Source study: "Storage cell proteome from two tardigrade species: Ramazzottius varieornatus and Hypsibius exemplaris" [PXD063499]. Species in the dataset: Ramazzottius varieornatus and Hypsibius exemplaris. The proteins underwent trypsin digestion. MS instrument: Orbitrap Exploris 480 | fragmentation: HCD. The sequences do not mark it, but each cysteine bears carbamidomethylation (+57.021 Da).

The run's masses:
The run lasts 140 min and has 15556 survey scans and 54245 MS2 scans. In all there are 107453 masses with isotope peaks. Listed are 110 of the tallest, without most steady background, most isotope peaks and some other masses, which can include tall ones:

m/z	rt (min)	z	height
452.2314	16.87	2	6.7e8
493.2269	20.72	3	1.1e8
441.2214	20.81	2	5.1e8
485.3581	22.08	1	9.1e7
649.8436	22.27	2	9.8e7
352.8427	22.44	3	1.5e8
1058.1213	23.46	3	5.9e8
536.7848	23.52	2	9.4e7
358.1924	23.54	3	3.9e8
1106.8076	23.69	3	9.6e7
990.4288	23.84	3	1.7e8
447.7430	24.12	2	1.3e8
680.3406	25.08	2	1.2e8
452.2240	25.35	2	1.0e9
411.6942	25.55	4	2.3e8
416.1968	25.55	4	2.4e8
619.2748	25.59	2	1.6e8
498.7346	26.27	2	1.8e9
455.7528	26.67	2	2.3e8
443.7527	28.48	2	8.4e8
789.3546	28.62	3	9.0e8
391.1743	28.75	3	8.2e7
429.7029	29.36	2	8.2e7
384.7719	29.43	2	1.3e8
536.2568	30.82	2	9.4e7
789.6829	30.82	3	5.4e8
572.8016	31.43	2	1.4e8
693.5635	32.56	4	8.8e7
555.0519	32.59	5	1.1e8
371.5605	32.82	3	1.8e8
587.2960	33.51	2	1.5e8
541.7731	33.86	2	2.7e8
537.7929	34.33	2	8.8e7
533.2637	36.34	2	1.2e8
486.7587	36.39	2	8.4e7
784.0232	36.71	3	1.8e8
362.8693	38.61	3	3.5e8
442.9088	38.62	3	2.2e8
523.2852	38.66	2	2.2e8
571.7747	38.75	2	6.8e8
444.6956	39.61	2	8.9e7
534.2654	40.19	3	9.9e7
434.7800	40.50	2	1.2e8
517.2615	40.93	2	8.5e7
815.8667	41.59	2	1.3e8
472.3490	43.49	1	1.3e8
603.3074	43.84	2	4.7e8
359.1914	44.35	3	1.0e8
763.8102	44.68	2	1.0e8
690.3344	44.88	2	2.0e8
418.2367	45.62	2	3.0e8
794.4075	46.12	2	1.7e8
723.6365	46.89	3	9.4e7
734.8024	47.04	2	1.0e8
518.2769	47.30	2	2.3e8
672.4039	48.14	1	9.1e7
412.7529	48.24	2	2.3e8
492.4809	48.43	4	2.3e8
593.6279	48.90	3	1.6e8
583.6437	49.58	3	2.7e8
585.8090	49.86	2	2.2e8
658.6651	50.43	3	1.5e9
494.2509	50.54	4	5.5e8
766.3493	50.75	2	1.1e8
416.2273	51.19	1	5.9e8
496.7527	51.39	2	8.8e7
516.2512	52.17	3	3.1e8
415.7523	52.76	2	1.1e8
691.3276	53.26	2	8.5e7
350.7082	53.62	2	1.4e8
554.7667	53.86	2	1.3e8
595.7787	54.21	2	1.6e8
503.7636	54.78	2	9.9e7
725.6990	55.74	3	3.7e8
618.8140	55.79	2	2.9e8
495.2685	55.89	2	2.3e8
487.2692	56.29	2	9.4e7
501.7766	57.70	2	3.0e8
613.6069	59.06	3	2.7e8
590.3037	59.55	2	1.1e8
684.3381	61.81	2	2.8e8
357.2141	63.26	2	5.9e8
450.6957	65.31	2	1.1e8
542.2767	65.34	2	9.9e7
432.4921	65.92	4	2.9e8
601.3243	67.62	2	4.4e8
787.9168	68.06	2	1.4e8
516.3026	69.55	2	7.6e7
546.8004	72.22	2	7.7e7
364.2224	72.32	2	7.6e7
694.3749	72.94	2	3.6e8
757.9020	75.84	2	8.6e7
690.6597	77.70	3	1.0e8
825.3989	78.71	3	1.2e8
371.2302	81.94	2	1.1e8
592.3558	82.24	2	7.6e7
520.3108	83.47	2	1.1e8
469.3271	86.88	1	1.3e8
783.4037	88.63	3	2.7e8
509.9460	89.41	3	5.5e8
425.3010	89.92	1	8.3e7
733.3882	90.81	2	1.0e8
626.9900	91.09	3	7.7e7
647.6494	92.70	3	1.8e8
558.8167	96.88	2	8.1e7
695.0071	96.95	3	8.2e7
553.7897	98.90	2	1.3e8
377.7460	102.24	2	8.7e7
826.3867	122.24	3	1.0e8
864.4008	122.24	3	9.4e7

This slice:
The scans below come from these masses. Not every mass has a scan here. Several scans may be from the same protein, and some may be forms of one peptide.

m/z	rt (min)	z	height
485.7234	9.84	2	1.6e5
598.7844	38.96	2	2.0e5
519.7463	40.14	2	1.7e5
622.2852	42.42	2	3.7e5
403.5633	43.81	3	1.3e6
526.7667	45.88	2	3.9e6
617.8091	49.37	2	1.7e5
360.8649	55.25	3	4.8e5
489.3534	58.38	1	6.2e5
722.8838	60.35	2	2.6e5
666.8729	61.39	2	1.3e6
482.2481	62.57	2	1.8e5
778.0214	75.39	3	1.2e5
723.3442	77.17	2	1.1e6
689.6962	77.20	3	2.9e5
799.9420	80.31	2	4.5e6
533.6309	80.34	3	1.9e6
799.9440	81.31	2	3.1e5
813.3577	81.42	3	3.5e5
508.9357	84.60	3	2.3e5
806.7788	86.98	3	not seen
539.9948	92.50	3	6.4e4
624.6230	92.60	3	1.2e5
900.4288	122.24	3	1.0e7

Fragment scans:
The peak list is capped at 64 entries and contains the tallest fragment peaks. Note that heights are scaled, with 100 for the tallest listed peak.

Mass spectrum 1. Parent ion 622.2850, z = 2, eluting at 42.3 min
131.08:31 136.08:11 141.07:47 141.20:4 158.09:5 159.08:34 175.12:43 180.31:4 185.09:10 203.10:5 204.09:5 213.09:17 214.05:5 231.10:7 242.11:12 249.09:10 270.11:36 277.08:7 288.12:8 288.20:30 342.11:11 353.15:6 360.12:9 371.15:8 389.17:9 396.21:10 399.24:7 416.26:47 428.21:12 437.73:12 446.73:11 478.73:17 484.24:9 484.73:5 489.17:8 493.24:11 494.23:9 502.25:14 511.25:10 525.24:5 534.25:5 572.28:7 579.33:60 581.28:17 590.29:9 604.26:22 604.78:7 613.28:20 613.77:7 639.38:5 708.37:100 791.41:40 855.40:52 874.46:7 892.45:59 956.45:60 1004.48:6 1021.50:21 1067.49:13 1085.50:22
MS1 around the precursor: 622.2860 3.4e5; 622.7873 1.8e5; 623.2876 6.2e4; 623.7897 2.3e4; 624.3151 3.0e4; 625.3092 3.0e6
Peptide: GTETM[+15.9949]EYQLR
Estimated confidence: very high
Marked peaks:
131.08: a2
136.08: immonium Y
141.07: b2-18
158.09: y1-17
159.08: b2
175.12: y1
203.10: int TE-28
213.09: int TE-18
231.10: int TE
249.09: int TM[+15.9949]
270.11: b3-18
277.08: int M[+15.9949]E
288.12: b3
288.20: y2
371.15: b4-18
389.17: b4
396.21: y6-64^2+
399.24: y3-17
416.26: y3
428.21: y6^2+
446.73: y7-64^2+
478.73: y7^2+
534.25: y8-18^2+
579.33: y4
590.29: p-64^2+
613.28: p-18^2+
613.77: p-17^2+
708.37: y5
855.40: y6
892.45: y7-64
956.45: y7
1021.50: y8-64
1067.49: y8-18
1085.50: y8

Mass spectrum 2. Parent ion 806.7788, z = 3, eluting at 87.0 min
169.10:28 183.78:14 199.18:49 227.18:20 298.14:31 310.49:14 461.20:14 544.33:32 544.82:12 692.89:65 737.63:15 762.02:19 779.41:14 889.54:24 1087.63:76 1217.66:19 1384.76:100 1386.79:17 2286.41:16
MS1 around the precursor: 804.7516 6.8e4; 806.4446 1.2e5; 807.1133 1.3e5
Peptide: LISQETFTIPAEPTTTVAELKK isolated at M+1
Estimated confidence: low
Marked peaks:
169.10: int PA
199.18: a2
227.18: b2
298.14: int PAE
544.33: y10^2+
692.89: y13^2+
889.54: y8
1087.63: y10
1384.76: y13

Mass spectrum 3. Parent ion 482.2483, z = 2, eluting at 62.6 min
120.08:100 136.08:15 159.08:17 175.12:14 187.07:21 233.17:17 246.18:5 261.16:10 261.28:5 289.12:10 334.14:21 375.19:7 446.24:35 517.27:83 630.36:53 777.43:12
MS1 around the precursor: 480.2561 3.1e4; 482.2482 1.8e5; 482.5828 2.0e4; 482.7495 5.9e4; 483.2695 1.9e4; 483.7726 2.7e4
Peptide: DAFLAAAER
Estimated confidence: very high
Marked peaks:
120.08: immonium F
159.08: a2
175.12: y1
187.07: b2
233.17: int FL-28
261.16: int FL
334.14: b3
446.24: y4
517.27: y5
630.36: y6
777.43: y7

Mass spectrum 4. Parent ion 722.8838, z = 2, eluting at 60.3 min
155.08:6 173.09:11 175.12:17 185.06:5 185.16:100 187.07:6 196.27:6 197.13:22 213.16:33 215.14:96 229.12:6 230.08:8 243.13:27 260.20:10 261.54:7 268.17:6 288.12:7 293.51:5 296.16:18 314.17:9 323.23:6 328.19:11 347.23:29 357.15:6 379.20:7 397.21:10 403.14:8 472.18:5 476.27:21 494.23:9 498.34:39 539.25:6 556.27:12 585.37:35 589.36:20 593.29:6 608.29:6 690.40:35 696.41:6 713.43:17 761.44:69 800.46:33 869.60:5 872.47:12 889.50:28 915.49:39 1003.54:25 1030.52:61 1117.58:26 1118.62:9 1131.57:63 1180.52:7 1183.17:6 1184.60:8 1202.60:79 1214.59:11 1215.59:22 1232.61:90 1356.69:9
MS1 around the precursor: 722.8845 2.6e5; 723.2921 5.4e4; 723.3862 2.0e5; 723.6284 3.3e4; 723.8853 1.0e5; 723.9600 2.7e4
Peptide: VLDNNQATLESIK
Estimated confidence: very high
Marked peaks:
155.08: int AT-18
173.09: int AT
185.16: a2
197.13: int TL-18
213.16: b2
215.14: int TL
229.12: int LD
230.08: int DN
260.20: y2
328.19: b3
347.23: y3
472.18: int DNNQ
476.27: y4
539.25: b5-17
556.27: b5
589.36: y5
690.40: y6
761.44: y7
872.47: y8-17
889.50: y8
1003.54: y9
1117.58: y10
1214.59: y11-18
1215.59: y11-17
1232.61: y11
Another precursor seems to contribute: EIATDDSQSPLIR, charge 2, m/z 722.87; its peaks: y1 175.12, b2 243.13, b3 314.17, y4 498.34, y5 585.37, y6 713.43, y7 800.46, y8 915.49, y9 1030.52, y10 1131.57, y11 1202.60

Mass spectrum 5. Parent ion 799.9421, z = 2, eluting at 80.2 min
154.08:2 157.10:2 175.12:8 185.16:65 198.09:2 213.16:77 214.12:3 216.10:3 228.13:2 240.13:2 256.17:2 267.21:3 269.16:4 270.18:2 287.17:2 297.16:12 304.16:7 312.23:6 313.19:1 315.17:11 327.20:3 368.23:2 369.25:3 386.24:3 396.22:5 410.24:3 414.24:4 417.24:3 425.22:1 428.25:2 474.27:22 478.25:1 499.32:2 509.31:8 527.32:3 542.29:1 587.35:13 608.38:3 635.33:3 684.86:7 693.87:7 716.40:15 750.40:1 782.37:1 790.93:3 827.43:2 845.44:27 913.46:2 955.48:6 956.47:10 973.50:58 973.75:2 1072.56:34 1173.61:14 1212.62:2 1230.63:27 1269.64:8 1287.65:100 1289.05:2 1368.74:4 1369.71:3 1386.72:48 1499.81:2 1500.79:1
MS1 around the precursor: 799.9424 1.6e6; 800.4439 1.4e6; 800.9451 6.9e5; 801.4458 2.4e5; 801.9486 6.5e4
Peptide: VLVGGTVQEEIGIER
Estimated confidence: very high
Marked peaks:
157.10: int VG
175.12: y1
185.16: a2
198.09: int GGT-18
213.16: b2
214.12: int VGG
216.10: int GGT
228.13: int VQ
270.18: int LVG
304.16: y2
312.23: b3
315.17: int VGGT
327.20: int LVGG
369.25: b4
417.24: y3
474.27: y4
478.25: y8-18^2+
499.32: a6
509.31: b6-18
527.32: b6
587.35: y5
608.38: b7-18
635.33: y12-18^2+
684.86: y13-18^2+
693.87: y13^2+
716.40: y6
750.40: y14^2+
790.93: p-18^2+
827.43: y7-18
845.44: y7
955.48: y8-18
956.47: y8-17
973.50: y8
1072.56: y9
1173.61: y10
1212.62: y11-18
1230.63: y11
1269.64: y12-18
1287.65: y12
1386.72: y13
1499.81: y14

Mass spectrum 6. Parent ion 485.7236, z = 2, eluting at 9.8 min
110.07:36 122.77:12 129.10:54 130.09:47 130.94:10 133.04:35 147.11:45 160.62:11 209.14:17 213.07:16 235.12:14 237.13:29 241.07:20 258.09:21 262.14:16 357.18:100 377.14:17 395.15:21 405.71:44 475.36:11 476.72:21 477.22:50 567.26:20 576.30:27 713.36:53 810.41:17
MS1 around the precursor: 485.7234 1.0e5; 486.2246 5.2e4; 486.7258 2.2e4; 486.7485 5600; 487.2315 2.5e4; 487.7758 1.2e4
Peptide: CPHVNTDK
Estimated confidence: very high
Marked peaks:
110.07: immonium H
129.10: y1-18
130.09: y1-17
133.04: a1
147.11: y1
209.14: int HV-28
237.13: int HV
258.09: b2
262.14: y2
357.18: y6^2+
377.14: b3-18
395.15: b3
405.71: y7^2+
476.72: p-18^2+
477.22: y4
576.30: y5
713.36: y6
810.41: y7

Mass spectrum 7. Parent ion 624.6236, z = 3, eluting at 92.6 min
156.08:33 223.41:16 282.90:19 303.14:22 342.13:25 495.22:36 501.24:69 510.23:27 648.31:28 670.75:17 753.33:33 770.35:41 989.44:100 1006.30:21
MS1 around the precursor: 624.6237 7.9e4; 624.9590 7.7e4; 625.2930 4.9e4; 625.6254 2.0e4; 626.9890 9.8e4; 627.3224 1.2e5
Peptide: VGEGGGANQLPEDFPTFH
Estimated confidence: high
Marked peaks:
156.08: y1
303.14: y2
342.13: int PED
495.22: y8^2+
501.24: y4
510.23: b7-18
648.31: y5
753.33: b9-17
770.35: b9
989.44: y8

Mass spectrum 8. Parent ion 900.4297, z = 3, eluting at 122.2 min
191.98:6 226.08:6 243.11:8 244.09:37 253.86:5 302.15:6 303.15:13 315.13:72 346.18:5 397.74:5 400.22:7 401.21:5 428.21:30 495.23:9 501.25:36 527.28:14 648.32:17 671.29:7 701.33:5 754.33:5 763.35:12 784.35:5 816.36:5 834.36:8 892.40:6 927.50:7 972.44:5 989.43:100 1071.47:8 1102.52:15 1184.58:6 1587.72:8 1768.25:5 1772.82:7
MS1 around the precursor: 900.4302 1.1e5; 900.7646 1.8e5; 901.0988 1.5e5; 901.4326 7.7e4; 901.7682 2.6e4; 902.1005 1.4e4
Against scan 7, this peptide measures about 827.42 Da heavier. Shared peaks include scan 7's y2, y4, y5, y8 and y8^2+.
Peptide: DQALVGPFVGEGGGANQLPEDFPTFH
Estimated confidence: high
Marked peaks:
226.08: b2-18
243.11: int NQ
244.09: b2
302.15: int GPF
303.15: y2
315.13: b3
346.18: int FPT
400.22: a4
428.21: b4
495.23: y8^2+
501.25: y4
527.28: b5
648.32: y5
763.35: y6
892.40: y7
927.50: b9
989.43: y8
1102.52: y9
1184.58: y23-17^2+
1772.82: y17

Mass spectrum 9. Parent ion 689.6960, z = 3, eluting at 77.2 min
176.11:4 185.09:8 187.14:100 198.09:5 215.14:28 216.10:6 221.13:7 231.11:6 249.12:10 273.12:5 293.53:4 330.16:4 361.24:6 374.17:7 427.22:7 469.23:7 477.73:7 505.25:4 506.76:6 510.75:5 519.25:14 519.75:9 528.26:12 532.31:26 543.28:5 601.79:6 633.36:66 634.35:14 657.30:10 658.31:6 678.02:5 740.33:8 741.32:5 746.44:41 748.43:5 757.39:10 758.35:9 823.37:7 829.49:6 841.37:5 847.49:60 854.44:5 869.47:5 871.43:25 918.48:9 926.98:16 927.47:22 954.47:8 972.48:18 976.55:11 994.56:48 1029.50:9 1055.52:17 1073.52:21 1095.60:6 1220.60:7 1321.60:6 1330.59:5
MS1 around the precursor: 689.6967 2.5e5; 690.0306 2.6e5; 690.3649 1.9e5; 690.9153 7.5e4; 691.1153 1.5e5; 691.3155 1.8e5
Peptide: TLDGRDVNTTFTLTGNTLK
Estimated confidence: very high
Marked peaks:
187.14: a2
198.09: int NT-18
215.14: b2
216.10: int NT
221.13: int TF-28
231.11: int TF-18
249.12: int TF
273.12: int TGN
330.16: b3
361.24: y3
374.17: int TGNT
427.22: b8-18^2+
477.73: b9-18^2+
528.26: b10-18^2+
532.31: y5
601.79: b11-18^2+
633.36: y6
658.31: b6
746.44: y7
757.39: b7
829.49: y8-18
847.49: y8
869.47: y16^2+
871.43: b8
926.98: y17^2+
954.47: b9-18
972.48: b9
976.55: y9-18
994.56: y9
1055.52: b10-18
1073.52: b10
1095.60: y10
1220.60: b11

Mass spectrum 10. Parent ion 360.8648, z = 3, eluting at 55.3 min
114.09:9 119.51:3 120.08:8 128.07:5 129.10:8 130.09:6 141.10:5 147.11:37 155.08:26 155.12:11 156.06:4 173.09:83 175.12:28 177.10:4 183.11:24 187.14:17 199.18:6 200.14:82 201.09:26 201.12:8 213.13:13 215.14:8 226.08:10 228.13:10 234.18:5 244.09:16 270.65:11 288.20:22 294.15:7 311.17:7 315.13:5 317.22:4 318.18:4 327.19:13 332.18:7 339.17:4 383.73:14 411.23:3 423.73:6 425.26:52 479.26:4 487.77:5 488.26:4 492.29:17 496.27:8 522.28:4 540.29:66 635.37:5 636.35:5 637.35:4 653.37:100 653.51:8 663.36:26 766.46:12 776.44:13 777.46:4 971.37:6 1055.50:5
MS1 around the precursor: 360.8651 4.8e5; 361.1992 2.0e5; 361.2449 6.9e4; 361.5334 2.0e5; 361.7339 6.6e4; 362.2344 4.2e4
Peptide: AENILDHIR
Estimated confidence: very high
Marked peaks:
173.09: a2
175.12: y1
200.14: int NI-28
201.09: b2
213.13: y3^2+
226.08: int EN-18
228.13: int NI
244.09: int EN
270.65: y4^2+
288.20: y2
315.13: b3
318.18: y5-18^2+
327.19: y5^2+
383.73: y6^2+
425.26: y3
479.26: int ILDH
496.27: y8-18^2+
522.28: y4-18
540.29: y4
636.35: y5-17
653.37: y5
766.46: y6

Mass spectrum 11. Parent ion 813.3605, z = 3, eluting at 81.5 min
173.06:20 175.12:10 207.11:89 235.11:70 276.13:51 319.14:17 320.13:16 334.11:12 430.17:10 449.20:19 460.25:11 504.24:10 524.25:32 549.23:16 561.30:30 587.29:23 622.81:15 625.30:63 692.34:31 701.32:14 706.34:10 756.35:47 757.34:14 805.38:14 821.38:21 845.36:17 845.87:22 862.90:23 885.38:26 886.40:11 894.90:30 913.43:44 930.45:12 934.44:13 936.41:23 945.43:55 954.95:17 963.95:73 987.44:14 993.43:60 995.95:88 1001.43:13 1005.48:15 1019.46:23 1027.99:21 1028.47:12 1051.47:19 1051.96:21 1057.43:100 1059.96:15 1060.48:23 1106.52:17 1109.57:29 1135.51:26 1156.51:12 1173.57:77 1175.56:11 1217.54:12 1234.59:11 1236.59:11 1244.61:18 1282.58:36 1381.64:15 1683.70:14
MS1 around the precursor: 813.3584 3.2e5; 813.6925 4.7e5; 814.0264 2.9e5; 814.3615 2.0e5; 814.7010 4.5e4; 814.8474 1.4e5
Peptide: GDFQTTVDRDFVGDEMTTTM[+15.9949]R
Estimated confidence: very high
Marked peaks:
173.06: b2
175.12: y1
276.13: int FQ
320.13: b3
430.17: b4-18
460.25: y4-64
524.25: y4
549.23: b5
561.30: y5-64
625.30: y5
692.34: y6-64
756.35: y6
845.36: y14^2+
845.87: y14^2+ isotope
862.90: y15-64^2+
885.38: y7
886.40: y15-17^2+
894.90: y15^2+
913.43: y16-64^2+
936.41: y16-18^2+
945.43: y16^2+
963.95: y17-64^2+
987.44: y17-17^2+
993.43: y9-64
995.95: y17^2+
1027.99: y18-64^2+
1051.47: y18-17^2+
1057.43: y9
1059.96: y18^2+
1135.51: b10
1156.51: y10
1282.58: b11
1381.64: b12
Another precursor seems to contribute: SFVDMSDVGGAQAPAAEVQFHM[+15.9949]K, charge 3, m/z 813.38; its peaks: b2 235.11, b4 449.20, y7 934.44, y8 1005.48, y10 1173.57, y11 1244.61

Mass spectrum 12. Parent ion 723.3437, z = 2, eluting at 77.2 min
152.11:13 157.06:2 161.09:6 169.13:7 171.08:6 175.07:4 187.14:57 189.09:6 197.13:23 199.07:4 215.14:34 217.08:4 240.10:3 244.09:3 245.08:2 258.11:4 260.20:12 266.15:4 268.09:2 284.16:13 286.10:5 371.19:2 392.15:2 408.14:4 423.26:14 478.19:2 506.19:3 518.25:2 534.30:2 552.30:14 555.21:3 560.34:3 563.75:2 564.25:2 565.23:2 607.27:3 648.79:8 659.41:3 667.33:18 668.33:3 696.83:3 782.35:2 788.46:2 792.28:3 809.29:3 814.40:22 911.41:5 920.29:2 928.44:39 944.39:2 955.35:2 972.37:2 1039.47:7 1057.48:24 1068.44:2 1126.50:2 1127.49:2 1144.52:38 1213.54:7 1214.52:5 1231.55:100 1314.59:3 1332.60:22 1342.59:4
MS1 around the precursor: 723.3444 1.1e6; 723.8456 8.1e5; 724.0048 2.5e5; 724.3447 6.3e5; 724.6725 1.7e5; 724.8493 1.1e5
Peptide: LTSSENFDEYLK
Estimated confidence: very high
Marked peaks:
157.06: int SS-18
161.09: int TS-28
171.08: int TS-18
175.07: int SS
187.14: a2
189.09: int TS
197.13: b2-18
199.07: int SE-18
215.14: b2
217.08: int SE
244.09: int EN
245.08: int DE
260.20: y2
284.16: b3-18
371.19: b4-18
408.14: int DEY
423.26: y3
478.19: int SENF
506.19: int ENFD
518.25: b5
534.30: y4-18
552.30: y4
563.75: y9-18^2+
564.25: y9-17^2+
607.27: y10-18^2+
667.33: y5
814.40: y6
928.44: y7
1039.47: y8-18
1057.48: y8
1126.50: y9-18
1127.49: y9-17
1144.52: y9
1213.54: y10-18
1214.52: y10-17
1231.55: y10
1314.59: y11-18
1332.60: y11

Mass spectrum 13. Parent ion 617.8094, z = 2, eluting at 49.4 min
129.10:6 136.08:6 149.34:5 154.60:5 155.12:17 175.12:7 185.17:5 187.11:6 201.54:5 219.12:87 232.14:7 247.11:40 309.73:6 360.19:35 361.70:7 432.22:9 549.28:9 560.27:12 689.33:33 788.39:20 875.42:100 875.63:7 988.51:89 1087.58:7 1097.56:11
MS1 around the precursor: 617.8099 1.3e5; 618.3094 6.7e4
Peptide: M[+15.9949]VLSVEQAEGR
Estimated confidence: very high
Marked peaks:
175.12: y1
187.11: int SV
219.12: a2
232.14: y2
247.11: b2
360.19: b3
432.22: y4
560.27: y5
689.33: y6
788.39: y7
875.42: y8
988.51: y9
1087.58: y10

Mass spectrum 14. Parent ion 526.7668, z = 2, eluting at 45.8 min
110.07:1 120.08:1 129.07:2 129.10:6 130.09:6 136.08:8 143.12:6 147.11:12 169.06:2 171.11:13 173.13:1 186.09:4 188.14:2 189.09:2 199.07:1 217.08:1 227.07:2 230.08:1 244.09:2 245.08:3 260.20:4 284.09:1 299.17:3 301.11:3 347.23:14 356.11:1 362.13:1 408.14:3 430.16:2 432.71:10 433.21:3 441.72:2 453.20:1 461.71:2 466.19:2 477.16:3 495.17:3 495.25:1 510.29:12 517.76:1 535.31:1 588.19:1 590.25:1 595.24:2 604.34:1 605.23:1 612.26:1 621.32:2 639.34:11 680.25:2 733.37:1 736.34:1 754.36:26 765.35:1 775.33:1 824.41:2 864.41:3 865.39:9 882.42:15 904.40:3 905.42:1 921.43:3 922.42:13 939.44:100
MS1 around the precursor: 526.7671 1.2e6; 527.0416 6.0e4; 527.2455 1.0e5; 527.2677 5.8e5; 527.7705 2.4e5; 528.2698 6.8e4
Peptide: IGQDEYSIK
Estimated confidence: very high
Marked peaks:
129.10: y1-18
130.09: y1-17
136.08: immonium Y
143.12: a2
147.11: y1
171.11: b2
186.09: int GQ
217.08: int DE-28
227.07: int DE-18
244.09: int QD
245.08: int DE
260.20: y2
299.17: b3
301.11: int GQD
347.23: y3
408.14: int DEY
430.16: int GQDE
432.71: y7-18^2+
433.21: y7-17^2+
441.72: y7^2+
461.71: y8-17^2+
495.17: int DEYS
510.29: y4
517.76: p-18^2+
621.32: y5-18
639.34: y5
754.36: y6
775.33: b7-18
864.41: y7-18
865.39: y7-17
882.42: y7
921.43: y8-18
922.42: y8-17
939.44: y8

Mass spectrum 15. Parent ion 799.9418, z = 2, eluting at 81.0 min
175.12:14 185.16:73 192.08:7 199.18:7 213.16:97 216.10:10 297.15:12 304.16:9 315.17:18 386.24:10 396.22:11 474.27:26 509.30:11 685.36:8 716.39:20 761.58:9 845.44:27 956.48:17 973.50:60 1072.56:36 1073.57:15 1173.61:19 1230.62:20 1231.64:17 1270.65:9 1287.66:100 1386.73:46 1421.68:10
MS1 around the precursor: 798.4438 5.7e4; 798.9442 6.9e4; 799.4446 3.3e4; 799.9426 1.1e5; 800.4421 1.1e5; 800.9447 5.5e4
The same precursor as scan 5. Recurring here: that scan's y6, y7, y8, y9, y10, y11, y12 and y13.
Peptide: VLVGGTVQEEIGIER
Estimated confidence: very high
Marked peaks:
175.12: y1
185.16: a2
213.16: b2
304.16: y2
315.17: int VGGT
474.27: y4
509.30: b6-18
685.36: y13-17^2+
716.39: y6
845.44: y7
956.48: y8-17
973.50: y8
1072.56: y9
1173.61: y10
1230.62: y11
1287.66: y12
1386.73: y13

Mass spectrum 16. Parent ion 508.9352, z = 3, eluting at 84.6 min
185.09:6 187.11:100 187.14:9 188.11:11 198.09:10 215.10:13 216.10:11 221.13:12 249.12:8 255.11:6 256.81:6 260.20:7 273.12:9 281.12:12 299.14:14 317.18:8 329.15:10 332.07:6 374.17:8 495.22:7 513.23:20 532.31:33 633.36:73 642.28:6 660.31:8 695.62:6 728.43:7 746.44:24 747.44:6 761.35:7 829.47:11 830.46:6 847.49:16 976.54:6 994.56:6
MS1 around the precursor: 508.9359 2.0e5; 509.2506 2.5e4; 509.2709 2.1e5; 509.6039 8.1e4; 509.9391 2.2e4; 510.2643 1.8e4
Against scan 9, this peptide measures about 542.28 Da lighter. Recurring here: that scan's y5, y6, y7, y8 and y9. Shifted by that mass: that scan's b7 to 215.10 (b2 here), b8 to 329.15 (b3 here).
Peptide: DVNTTFTLTGNTLK
Estimated confidence: very high
Marked peaks:
187.11: a2
188.11: int NT-28
198.09: int NT-18
215.10: b2
216.10: int NT
221.13: int TF-28
249.12: int TF
255.11: int TGN-18
260.20: y2
273.12: int TGN
317.18: y6^2+
329.15: b3
374.17: int TGNT
513.23: b5-18
532.31: y5
633.36: y6
728.43: y7-18
746.44: y7
761.35: b7-18
829.47: y8-18
830.46: y8-17
847.49: y8
994.56: y9

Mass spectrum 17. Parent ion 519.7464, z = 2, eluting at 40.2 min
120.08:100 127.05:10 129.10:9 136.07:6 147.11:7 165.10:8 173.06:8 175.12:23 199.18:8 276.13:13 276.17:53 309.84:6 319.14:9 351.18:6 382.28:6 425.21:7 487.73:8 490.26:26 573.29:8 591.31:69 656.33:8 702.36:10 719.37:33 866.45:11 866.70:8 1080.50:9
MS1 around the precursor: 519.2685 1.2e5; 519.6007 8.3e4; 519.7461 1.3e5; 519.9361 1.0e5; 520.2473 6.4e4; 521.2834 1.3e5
Peptide: GDFQTTVDR
Estimated confidence: high
Marked peaks:
120.08: immonium F
173.06: b2
175.12: y1
276.13: int FQ
351.18: y6-18^2+
425.21: y7-17^2+
490.26: y4
573.29: y5-18
591.31: y5
719.37: y6
866.45: y7

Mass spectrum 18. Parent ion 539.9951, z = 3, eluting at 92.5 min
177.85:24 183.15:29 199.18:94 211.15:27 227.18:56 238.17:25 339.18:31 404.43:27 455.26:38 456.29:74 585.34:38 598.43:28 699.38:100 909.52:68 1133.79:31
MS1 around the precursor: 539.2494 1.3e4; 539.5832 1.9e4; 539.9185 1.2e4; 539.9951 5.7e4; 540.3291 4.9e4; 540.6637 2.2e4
Peptide: LILIAGQPLNEPIAR
Estimated confidence: high
Marked peaks:
183.15: int PL-28
199.18: a2
211.15: int PL
227.18: b2
455.26: y8^2+
456.29: y4
585.34: y5
699.38: y6
909.52: y8

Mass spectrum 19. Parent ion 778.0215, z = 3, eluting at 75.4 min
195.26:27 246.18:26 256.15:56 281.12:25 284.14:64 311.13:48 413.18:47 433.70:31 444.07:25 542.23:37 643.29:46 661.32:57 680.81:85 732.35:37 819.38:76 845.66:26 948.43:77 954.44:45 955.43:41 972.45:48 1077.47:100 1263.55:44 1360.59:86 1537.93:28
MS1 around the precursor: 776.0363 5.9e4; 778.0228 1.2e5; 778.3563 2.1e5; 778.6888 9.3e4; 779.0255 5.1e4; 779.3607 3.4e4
Peptide: QAQFQGPGSAPWEESANGDEVK
Estimated confidence: high
Marked peaks:
246.18: y2
256.15: int PW-28
284.14: int PW
311.13: b3-17
413.18: int PWE
643.29: b6-17
661.32: y6
680.81: y12^2+
732.35: y7
819.38: y8
948.43: y9
954.44: b10-18
955.43: b10-17
972.45: b10
1077.47: y10
1263.55: y11
1360.59: y12

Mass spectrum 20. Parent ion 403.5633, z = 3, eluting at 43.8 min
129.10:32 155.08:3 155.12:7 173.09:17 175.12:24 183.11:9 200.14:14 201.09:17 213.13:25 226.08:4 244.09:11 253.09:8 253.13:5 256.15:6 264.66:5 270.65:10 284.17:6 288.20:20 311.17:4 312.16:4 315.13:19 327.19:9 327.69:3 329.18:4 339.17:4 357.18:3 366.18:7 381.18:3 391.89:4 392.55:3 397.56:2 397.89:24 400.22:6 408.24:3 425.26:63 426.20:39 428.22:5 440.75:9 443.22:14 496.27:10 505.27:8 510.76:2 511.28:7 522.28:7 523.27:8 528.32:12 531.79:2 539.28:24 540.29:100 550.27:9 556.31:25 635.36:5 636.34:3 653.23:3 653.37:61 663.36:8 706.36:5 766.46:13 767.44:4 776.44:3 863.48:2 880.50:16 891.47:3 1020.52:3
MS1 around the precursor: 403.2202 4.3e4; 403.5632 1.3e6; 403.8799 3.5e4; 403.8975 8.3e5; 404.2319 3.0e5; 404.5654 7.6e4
Against scan 10, this peptide measures about 128.10 Da heavier. Shared peaks include scan 10's y2, y3, y3^2+, y4, y4^2+, y5, y5^2+ and y6. Shifted by that mass: that scan's b2 to 329.18 (b3 here), b3 to 443.22 (b4 here).
Peptide: KAENILDHIR
Estimated confidence: very high
Marked peaks:
173.09: int AE-28
175.12: y1
183.11: b2-17
200.14: b2
201.09: int AE
213.13: y3^2+
226.08: int EN-18
244.09: int EN
253.09: int DH
270.65: y4^2+
288.20: y2
311.17: b3-18
312.16: b3-17
315.13: int AEN
327.19: y5^2+
329.18: b3
339.17: int ENI-18
357.18: int ENI
366.18: int LDH
397.56: p-18^3+
397.89: p-17^3+
408.24: y3-17
425.26: y3
426.20: b4-17
428.22: int AENI
440.75: y7^2+
443.22: b4
496.27: y8-18^2+
505.27: y8^2+
522.28: y4-18
528.32: a5
531.79: y9-18^2+
539.28: b5-17
540.29: y4
556.31: b5
635.36: y5-18
636.34: y5-17
653.37: y5
766.46: y6
880.50: y7

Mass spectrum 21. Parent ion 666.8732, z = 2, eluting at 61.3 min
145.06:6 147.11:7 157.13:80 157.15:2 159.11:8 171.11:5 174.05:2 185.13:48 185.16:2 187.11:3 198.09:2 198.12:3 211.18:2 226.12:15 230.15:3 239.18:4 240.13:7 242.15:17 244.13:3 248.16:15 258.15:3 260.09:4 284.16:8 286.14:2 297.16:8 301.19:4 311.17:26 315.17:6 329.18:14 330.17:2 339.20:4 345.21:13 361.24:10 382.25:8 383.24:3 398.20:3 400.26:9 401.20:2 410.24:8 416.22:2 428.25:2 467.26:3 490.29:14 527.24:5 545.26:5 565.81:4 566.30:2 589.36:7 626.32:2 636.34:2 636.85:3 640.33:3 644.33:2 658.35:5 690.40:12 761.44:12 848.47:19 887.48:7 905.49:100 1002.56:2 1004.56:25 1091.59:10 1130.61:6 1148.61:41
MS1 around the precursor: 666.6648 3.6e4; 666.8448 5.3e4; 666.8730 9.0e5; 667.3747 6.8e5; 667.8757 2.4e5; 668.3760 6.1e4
Peptide: ALGSVGSATVEITK
Estimated confidence: very high
Marked peaks:
145.06: int GS
147.11: y1
157.13: a2
159.11: int SV-28
171.11: int LG
185.13: b2
187.11: int SV
226.12: int GSV-18
230.15: y2-18
240.13: int LGS-18
242.15: b3
244.13: int GSV
248.16: y2
258.15: int LGS
301.19: a4
311.17: b4-18
315.17: int VGSA
329.18: b4
361.24: y3
400.26: a5
401.20: int ATVE
410.24: b5-18
428.25: b5
467.26: b6-18
490.29: y4
565.81: y12-18^2+
566.30: y12-17^2+
589.36: y5
658.35: p-17^2+
690.40: y6
761.44: y7
848.47: y8
887.48: y9-18
905.49: y9
1004.56: y10
1091.59: y11
1130.61: y12-18
1148.61: y12

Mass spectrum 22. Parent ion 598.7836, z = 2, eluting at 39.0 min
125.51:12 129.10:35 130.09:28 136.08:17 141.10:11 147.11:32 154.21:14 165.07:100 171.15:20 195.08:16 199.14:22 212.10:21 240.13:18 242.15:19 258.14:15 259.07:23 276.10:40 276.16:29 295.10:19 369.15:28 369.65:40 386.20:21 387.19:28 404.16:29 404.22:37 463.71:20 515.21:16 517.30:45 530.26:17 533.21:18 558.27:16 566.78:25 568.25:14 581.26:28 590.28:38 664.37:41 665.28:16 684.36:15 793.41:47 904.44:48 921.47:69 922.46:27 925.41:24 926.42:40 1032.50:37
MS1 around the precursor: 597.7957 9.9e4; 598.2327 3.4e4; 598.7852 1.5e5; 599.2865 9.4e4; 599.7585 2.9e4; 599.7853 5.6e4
Peptide: M[+15.9949]QQEFIQEK
Estimated confidence: very high
Marked peaks:
129.10: y1-18
130.09: y1-17
147.11: y1
212.10: b2-64
258.14: y2-18
259.07: b2-17
276.10: b2
276.16: y2
386.20: y3-18
387.19: y3-17
404.16: b3
404.22: y3
517.30: y4
533.21: b4
566.78: p-64^2+
590.28: p-17^2+
664.37: y5
793.41: y6
904.44: y7-17
921.47: y7
1032.50: y8-17

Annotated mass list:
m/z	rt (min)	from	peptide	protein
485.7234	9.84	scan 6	CPHVNTDK	Uncharacterized protein (A0A1D1W7N2)
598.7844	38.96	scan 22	M[+15.9949]QQEFIQEK	BSD domain-containing protein (A0A1D1VBK8)
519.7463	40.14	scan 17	GDFQTTVDR	FABP5 (A0A1D1VUR4)
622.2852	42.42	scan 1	GTETM[+15.9949]EYQLR	Proteasome subunit beta (A0A1D1VN31)
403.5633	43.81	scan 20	KAENILDHIR	Uncharacterized protein (A0A1D1W7N2)
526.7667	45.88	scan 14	IGQDEYSIK	FABP5 (A0A1D1VUR4)
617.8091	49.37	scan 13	M[+15.9949]VLSVEQAEGR	Pirin (A0A1D1UQH4)
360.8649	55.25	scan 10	AENILDHIR	Uncharacterized protein (A0A1D1W7N2)
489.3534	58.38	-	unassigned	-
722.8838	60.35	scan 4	VLDNNQATLESIK	UV excision repair protein RAD23 (A0A1D1UGP3)
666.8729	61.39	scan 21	ALGSVGSATVEITK	FABP5 (A0A1D1VUR4)
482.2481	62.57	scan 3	DAFLAAAER	Proteasome subunit beta (A0A1D1VN31)
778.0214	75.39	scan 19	QAQFQGPGSAPWEESANGDEVK	BSD domain-containing protein (A0A1D1VBK8)
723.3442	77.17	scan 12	LTSSENFDEYLK	FABP5 (A0A1D1VUR4)
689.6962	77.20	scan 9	TLDGRDVNTTFTLTGNTLK	FABP5 (A0A1D1VUR4)
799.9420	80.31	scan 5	VLVGGTVQEEIGIER	Uncharacterized protein (A0A1D1W7N2)
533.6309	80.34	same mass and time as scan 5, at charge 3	VLVGGTVQEEIGIER	Uncharacterized protein (A0A1D1W7N2)
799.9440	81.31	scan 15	VLVGGTVQEEIGIER	Uncharacterized protein (A0A1D1W7N2)
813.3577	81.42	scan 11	GDFQTTVDRDFVGDEMTTTM[+15.9949]R	FABP5 (A0A1D1VUR4)
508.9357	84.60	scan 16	DVNTTFTLTGNTLK	FABP5 (A0A1D1VUR4)
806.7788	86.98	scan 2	LISQETFTIPAEPTTTVAELKK isolated at M+1 (uncertain)	UV excision repair protein RAD23 (A0A1D1UGP3), if the peptide is right
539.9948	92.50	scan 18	LILIAGQPLNEPIAR	Pirin (A0A1D1UQH4)
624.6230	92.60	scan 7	VGEGGGANQLPEDFPTFH	Uncharacterized protein (A0A1D1W7N2)
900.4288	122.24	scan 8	DQALVGPFVGEGGGANQLPEDFPTFH	Uncharacterized protein (A0A1D1W7N2)

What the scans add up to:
- Scans 1 and 3: 2 peptides of Proteasome subunit beta (RvY_13501-1, A0A1D1VN31). These scans cover residues 183-191 and 208-217 of its 219 residues.
- Scans 5, 6, 7, 8, 10, 15 and 20: 6 peptides of Uncharacterized protein (RvY_18895-1, A0A1D1W7N2). These scans cover residues 38-47 and 77-125 of its 125 residues.
- Scans 9, 11, 12, 14, 16, 17 and 21: 7 peptides of FABP5 (RvY_15380, A0A1D1VUR4). These scans cover residues 68-79, 93-115, 137-155 and 163-183 of its 199 residues.
- Scans 13 and 18: 2 peptides of Pirin (RvY_02406-1, A0A1D1UQH4). These scans cover residues 14-24 and 242-256 of its 301 residues.
- Scans 19 and 22: 2 peptides of BSD domain-containing protein (RvY_09447-1, A0A1D1VBK8). These scans cover residues 101-131 of its 322 residues.